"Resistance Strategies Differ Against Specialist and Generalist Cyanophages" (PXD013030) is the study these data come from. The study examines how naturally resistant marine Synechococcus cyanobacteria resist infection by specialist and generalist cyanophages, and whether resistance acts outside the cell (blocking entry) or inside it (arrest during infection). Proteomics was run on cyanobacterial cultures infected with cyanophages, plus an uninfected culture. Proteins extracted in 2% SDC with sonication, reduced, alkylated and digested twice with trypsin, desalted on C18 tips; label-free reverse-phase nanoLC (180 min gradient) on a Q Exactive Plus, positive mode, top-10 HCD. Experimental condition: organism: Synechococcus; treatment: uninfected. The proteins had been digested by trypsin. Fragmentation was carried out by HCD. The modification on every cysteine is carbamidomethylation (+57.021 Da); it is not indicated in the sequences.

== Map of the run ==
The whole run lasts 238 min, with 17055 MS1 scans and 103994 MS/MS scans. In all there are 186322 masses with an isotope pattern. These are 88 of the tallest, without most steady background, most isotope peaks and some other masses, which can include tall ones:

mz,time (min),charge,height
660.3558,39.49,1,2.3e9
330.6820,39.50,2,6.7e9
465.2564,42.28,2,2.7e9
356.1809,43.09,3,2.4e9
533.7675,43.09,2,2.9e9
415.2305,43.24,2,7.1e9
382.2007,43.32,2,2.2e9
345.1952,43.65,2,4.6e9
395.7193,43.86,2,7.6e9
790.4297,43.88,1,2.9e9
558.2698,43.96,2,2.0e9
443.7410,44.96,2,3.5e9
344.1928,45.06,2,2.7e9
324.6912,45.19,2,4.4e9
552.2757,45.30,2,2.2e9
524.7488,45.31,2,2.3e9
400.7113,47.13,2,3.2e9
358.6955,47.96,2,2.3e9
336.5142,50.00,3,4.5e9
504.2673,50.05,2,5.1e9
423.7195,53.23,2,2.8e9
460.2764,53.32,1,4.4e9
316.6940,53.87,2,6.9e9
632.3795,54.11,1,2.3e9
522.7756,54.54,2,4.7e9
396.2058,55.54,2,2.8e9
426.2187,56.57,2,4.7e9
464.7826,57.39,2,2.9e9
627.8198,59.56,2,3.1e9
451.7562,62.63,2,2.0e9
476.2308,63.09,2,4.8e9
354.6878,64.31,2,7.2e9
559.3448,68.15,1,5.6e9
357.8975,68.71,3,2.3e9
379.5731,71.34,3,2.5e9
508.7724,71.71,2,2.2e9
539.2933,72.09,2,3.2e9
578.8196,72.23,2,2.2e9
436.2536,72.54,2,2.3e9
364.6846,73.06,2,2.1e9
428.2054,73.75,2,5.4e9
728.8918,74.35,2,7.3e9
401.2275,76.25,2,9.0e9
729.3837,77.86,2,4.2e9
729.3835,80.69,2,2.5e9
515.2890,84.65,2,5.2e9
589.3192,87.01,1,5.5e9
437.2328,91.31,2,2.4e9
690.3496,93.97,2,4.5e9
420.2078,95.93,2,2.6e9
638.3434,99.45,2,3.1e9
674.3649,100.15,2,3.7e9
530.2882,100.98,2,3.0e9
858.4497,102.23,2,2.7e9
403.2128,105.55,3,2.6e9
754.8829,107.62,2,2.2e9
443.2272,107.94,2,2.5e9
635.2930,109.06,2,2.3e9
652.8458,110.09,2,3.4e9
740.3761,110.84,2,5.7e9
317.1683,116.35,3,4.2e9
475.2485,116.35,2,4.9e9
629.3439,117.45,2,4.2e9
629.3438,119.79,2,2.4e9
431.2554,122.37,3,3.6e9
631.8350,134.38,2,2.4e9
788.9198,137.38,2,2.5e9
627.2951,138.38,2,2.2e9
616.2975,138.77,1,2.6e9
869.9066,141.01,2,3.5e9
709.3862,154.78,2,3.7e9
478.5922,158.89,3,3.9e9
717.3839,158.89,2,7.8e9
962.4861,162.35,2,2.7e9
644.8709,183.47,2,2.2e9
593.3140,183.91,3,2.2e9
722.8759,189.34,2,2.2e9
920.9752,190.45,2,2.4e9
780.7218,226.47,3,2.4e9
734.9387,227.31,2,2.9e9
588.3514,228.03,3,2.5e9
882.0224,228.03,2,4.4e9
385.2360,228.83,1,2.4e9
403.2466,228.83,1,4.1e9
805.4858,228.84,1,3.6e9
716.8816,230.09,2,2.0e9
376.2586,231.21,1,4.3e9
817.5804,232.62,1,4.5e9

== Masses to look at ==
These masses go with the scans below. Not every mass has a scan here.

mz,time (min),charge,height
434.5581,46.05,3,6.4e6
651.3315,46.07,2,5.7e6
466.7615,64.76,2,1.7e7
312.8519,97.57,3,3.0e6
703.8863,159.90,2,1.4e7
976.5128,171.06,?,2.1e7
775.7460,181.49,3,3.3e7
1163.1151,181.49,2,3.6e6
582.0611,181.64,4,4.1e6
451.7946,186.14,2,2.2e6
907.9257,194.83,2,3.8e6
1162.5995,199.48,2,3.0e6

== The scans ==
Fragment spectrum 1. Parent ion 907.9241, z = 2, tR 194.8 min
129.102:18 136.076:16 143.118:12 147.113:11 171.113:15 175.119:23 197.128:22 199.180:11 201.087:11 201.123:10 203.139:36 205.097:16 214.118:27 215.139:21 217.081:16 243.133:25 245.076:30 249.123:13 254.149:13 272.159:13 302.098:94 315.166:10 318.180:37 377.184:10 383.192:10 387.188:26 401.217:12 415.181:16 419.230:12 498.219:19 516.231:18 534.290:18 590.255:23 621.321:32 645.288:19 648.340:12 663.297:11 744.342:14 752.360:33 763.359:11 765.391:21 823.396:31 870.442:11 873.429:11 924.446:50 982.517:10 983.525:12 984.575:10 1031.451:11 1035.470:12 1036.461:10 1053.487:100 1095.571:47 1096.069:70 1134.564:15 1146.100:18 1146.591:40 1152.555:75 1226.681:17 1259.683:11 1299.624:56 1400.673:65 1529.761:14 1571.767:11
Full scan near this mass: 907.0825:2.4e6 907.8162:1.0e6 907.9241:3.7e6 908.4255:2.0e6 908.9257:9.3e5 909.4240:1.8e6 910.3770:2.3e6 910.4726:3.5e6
Assignment: DEGLTFVETAMSSGGSVK 99%
Marked peaks:
147.113: y1
534.290: y6
621.321: y7
752.360: y8
823.396: y9
924.446: y10
1053.487: y11
1152.555: y12
1299.624: y13
1400.673: y14
245.076: b2
302.098: b3
415.181: b4
516.231: b5
663.297: b6
129.102: y1-H2O
1035.470: y11-H2O
1036.461: y11-NH3
498.219: b5-H2O
645.288: b6-H2O
217.081: a2
387.188: a4
143.118: internal GL-CO
171.113: internal GL
197.128: internal LT-H2O
215.139: internal LT
249.123: internal TF
254.149: internal GLT-H2O
272.159: internal GLT
419.230: internal GLTF

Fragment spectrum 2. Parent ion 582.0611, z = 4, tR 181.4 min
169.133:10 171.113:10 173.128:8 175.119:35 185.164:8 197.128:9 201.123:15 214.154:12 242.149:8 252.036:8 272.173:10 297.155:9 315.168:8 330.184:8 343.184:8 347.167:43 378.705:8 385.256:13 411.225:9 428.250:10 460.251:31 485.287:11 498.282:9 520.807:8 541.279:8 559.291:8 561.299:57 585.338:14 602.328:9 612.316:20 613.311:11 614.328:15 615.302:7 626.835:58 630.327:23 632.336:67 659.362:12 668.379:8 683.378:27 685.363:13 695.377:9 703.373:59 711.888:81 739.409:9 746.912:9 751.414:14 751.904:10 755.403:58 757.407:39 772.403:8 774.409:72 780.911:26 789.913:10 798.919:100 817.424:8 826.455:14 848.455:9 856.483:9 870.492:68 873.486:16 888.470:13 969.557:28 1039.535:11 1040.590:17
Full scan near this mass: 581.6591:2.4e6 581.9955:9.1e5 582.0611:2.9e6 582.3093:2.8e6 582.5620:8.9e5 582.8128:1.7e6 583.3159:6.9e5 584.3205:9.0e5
Assignment: QSVIMAVSSGLGRPEVEAELPR 99%
Marked peaks:
175.119: y1
272.173: y2
385.256: y3
585.338: y5
1039.535: y9
626.835: y11++
683.378: y12++
711.888: y13++
755.403: y14++
798.919: y15++
848.455: y16++
315.168: b3
428.250: b4
559.291: b5
630.327: b6
703.373: y13-NH3++
789.913: y15-H2O++
297.155: b3-H2O
411.225: b4-NH3
541.279: b5-H2O
612.316: b6-H2O
171.113: internal AV
Likely interfering peptide: LKITDDALVAAATLGDR/3 at m/z 581.66, with y3 347.167, y4 460.251, y5 561.299, y6 632.336, b7 757.407, y8 774.409, b8 870.492, b9 969.557

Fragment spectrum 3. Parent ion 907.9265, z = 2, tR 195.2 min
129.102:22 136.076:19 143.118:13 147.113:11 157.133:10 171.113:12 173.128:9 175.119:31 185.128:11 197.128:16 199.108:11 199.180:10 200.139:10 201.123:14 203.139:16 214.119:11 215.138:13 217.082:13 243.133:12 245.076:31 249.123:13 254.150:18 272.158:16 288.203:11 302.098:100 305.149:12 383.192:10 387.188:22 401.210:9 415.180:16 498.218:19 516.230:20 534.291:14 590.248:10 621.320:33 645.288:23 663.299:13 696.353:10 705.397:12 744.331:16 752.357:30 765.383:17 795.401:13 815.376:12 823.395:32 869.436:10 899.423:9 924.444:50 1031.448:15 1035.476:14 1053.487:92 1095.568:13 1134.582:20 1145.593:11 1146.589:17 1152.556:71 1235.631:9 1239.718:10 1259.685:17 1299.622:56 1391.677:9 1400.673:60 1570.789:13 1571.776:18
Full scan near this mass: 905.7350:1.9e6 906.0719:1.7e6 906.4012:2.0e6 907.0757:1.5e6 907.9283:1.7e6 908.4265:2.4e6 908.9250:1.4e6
Same precursor as scan 1 and at about the same time. Shared peaks include that scan's y7, y8, y9, y10, y11, y12, y13 and y14.
Assignment: DEGLTFVETAMSSGGSVK 99%
Marked peaks:
147.113: y1
534.291: y6
621.320: y7
752.357: y8
823.395: y9
924.444: y10
1053.487: y11
1152.556: y12
1299.622: y13
1400.673: y14
1570.789: y16
245.076: b2
302.098: b3
415.180: b4
516.230: b5
663.299: b6
129.102: y1-H2O
1035.476: y11-H2O
498.218: b5-H2O
645.288: b6-H2O
217.082: a2
387.188: a4
143.118: internal GL-CO
171.113: internal GL
197.128: internal LT-H2O
215.138: internal LT
249.123: internal TF
254.150: internal GLT-H2O
272.158: internal GLT

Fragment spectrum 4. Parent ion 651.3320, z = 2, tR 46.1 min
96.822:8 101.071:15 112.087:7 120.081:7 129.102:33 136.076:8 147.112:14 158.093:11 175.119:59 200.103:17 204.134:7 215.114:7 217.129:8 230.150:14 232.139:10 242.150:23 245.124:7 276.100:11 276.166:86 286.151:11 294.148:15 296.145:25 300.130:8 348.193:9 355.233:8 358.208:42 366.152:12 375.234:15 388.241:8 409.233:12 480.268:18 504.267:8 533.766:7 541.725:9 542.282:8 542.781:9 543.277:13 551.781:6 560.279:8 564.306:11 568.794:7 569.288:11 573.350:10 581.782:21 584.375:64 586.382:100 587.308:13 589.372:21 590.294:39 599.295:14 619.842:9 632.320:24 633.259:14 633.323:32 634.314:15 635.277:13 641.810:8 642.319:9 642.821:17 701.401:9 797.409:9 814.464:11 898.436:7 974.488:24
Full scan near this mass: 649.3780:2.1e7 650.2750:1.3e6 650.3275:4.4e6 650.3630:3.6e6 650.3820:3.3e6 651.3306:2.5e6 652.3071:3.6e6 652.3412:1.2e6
Assignment: GAAQCLQSKPGGK 99%
Marked peaks:
147.112: y1
204.134: y2
358.208: y4
701.401: y7
814.464: y8
551.781: y10++
587.308: y11++
200.103: b3
129.102: y1-H2O
542.781: y10-H2O++
543.277: y10-NH3++
569.288: b12-H2O++
101.071: a2
642.319: parent-H2O++
642.821: parent-NH3++

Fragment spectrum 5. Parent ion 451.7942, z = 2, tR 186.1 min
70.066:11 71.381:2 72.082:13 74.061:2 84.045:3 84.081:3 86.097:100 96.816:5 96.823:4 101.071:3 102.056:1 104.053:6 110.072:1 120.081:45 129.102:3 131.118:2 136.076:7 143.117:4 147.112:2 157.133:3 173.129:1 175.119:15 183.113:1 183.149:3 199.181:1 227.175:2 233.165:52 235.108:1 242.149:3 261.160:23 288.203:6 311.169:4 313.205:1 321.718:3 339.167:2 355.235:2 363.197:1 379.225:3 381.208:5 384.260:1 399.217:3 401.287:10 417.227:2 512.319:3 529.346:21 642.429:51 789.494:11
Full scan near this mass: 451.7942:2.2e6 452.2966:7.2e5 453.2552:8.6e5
Assignment: LFLQLLR 99%
Marked peaks:
175.119: y1
288.203: y2
401.287: y3
529.346: y4
642.429: y5
321.718: y5++
789.494: y6
261.160: b2
384.260: y3-NH3
512.319: y4-NH3
313.205: y5-NH3++
233.165: a2
199.181: internal LL-CO
227.175: internal LL
242.149: internal LQ
355.235: internal LQL
84.045: imm Q-NH3
86.097: imm L/I
101.071: imm Q
120.081: imm F

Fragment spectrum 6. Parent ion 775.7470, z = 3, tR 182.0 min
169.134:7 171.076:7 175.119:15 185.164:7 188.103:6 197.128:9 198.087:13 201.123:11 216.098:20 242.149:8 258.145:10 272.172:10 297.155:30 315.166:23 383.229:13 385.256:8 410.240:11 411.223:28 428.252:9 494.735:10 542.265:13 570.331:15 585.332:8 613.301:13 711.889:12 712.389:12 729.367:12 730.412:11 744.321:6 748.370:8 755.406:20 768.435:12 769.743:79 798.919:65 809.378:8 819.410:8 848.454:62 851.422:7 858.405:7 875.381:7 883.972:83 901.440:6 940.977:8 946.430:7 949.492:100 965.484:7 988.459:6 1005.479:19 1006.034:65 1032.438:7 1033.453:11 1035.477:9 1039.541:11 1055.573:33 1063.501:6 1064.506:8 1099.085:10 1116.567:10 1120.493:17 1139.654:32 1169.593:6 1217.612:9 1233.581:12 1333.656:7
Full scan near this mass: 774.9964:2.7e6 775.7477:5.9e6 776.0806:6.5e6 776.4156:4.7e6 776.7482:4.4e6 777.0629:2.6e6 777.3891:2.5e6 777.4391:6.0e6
Same neutral mass as scan 2, at another charge. The peaks in common include scan 2's y2, y3, y5, y9, y13++, y14++, y15++ and y16++.
Assignment: QSVIMAVSSGLGRPEVEAELPR 99%
Marked peaks:
175.119: y1
272.172: y2
385.256: y3
585.332: y5
1039.541: y9
711.889: y13++
755.406: y14++
798.919: y15++
848.454: y16++
883.972: y17++
949.492: y18++
1006.034: y19++
1055.573: y20++
1099.085: y21++
216.098: b2
315.166: b3
428.252: b4
940.977: y18-NH3++
198.087: b2-H2O
297.155: b3-H2O
410.240: b4-H2O
411.223: b4-NH3
542.265: b5-NH3
613.301: b6-NH3
188.103: a2
769.743: parent-H2O+++
258.145: internal AVS
712.389: y13++ 13C

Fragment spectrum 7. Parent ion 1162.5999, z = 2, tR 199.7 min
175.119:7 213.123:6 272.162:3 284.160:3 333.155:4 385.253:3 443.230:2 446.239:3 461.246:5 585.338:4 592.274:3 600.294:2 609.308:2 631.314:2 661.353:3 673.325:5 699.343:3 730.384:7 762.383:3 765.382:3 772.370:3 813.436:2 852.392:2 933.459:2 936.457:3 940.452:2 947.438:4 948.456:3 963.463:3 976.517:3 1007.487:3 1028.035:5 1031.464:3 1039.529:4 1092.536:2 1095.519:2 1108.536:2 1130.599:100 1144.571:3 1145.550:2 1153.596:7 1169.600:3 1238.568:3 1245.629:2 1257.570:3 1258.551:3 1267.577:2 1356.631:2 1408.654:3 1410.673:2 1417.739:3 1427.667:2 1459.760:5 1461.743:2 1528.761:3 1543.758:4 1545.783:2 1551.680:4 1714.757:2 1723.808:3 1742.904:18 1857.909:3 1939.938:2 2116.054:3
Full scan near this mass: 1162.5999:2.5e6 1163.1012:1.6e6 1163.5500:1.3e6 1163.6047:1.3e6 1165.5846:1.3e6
Relative to scan 2, the neutral mass is about 1.03 Da lighter. The peaks in common include scan 2's y1, y3, y5 and y9.
Assignment: [Gln->pyro-Glu]-QSVIM[Oxidation]AVSSGLGRPEVEAELPR 60%; something else 40%
Marked peaks:
175.119: y1
385.253: y3
585.338: y5
813.436: y7
1039.529: y9
1939.938: b19
1130.599: parent-CH4SO++
1153.596: parent-H2O++

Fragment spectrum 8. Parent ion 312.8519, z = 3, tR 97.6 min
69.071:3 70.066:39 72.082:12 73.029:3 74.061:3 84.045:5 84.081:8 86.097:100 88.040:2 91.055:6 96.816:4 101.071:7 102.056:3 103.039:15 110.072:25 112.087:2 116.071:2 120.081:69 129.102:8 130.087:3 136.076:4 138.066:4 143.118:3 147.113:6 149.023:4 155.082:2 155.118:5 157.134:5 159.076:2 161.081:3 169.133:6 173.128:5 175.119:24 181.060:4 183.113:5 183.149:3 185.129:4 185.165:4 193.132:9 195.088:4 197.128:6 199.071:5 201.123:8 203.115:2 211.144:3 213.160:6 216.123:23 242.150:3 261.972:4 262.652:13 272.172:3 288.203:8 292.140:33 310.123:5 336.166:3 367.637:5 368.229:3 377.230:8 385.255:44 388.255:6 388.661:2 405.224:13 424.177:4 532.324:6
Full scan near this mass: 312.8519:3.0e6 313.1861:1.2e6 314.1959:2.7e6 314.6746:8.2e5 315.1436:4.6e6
Assignment: PGHIFPLR 99%
Marked peaks:
175.119: y1
288.203: y2
385.255: y3
193.132: y3++
532.324: y4
155.082: b2
292.140: b3
405.224: b4
203.115: b4++
368.229: y3-NH3
377.230: a4
183.149: internal PL-CO
195.088: internal GH
211.144: internal PL
70.066: imm P
86.097: imm L/I
110.072: imm H
112.087: imm R-NH3
120.081: imm F

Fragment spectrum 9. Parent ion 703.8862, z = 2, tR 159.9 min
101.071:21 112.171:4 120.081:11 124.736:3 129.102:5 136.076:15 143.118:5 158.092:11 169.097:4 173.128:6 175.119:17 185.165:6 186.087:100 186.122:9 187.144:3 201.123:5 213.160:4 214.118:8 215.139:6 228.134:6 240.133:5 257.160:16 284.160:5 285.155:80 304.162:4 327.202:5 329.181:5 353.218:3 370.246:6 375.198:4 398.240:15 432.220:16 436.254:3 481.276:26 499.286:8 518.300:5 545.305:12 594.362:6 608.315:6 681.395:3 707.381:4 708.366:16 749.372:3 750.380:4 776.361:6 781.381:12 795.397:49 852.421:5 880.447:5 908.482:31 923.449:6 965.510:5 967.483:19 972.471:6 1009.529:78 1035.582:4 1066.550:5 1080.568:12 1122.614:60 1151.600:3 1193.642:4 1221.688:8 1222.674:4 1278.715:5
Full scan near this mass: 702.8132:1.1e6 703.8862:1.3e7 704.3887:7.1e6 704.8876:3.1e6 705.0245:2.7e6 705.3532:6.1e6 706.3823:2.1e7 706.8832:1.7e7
Assignment: NVIISVNYLSER 99%
Marked peaks:
175.119: y1
304.162: y2
781.381: y6
880.447: y7
967.483: y8
1080.568: y9
1193.642: y10
214.118: b2
327.202: b3
158.092: y1-NH3
432.220: y7-NH3++
186.122: a2
136.076: imm Y

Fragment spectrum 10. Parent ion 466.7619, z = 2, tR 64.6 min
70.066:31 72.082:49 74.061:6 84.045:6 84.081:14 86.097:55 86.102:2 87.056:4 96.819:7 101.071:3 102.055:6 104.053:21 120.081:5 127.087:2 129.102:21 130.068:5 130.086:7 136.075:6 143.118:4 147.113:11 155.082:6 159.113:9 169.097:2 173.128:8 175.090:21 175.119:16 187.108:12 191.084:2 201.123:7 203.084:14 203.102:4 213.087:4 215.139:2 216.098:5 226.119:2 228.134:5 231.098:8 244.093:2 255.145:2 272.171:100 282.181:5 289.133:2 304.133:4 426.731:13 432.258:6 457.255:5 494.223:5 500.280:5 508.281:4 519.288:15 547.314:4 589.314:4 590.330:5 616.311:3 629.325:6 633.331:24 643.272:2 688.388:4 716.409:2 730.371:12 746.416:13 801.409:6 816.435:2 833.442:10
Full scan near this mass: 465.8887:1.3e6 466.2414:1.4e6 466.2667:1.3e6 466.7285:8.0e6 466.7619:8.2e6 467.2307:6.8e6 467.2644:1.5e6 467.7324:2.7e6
Assignment: VSLNSSAVR 99%
Marked peaks:
175.119: y1
432.258: y4
519.288: y5
633.331: y6
746.416: y7
833.442: y8
187.108: b2
616.311: y6-NH3
169.097: b2-H2O
282.181: b3-H2O
159.113: a2
72.082: imm V
86.097: imm L/I
87.056: imm N
Likely interfering peptide: MATEIDPR/2 at m/z 466.73, with b2 203.084, y2 272.171, b3 304.133, y4 500.280, y5 629.325, y6 730.371, y7 801.409

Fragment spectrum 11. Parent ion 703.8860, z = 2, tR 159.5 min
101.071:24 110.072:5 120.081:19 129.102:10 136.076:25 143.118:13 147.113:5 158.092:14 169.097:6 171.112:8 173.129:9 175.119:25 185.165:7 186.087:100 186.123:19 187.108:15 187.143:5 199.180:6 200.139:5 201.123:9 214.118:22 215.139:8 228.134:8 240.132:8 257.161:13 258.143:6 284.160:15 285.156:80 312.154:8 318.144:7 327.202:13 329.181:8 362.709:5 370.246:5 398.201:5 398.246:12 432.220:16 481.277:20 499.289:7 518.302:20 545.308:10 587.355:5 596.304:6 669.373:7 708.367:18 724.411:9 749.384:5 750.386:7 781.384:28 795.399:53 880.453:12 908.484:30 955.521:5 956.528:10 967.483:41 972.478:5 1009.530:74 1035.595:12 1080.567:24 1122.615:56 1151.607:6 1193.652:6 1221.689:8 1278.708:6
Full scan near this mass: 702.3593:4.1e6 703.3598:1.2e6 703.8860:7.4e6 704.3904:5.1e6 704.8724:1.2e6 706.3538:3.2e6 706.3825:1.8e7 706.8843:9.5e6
The same precursor as scan 9 and at about the same time. Shared peaks include scan 9's b2, b3, y1, y6, y7, y8, y9 and y10.
Assignment: NVIISVNYLSER 99%
Marked peaks:
175.119: y1
781.384: y6
880.453: y7
967.483: y8
1080.567: y9
1193.652: y10
214.118: b2
327.202: b3
158.092: y1-NH3
432.220: y7-NH3++
186.123: a2
136.076: imm Y

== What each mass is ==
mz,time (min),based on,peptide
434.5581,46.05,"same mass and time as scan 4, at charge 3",GAAQCLQSKPGGK
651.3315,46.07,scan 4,GAAQCLQSKPGGK
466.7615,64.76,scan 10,VSLNSSAVR
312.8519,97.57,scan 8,PGHIFPLR
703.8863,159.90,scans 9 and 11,NVIISVNYLSER
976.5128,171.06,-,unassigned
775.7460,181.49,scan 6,QSVIMAVSSGLGRPEVEAELPR
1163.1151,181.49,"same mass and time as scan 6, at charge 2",QSVIMAVSSGLGRPEVEAELPR
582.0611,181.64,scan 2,QSVIMAVSSGLGRPEVEAELPR
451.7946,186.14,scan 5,LFLQLLR
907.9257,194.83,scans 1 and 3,DEGLTFVETAMSSGGSVK
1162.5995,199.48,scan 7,[Gln->pyro-Glu]-QSVIM[Oxidation]AVSSGLGRPEVEAELPR (uncertain)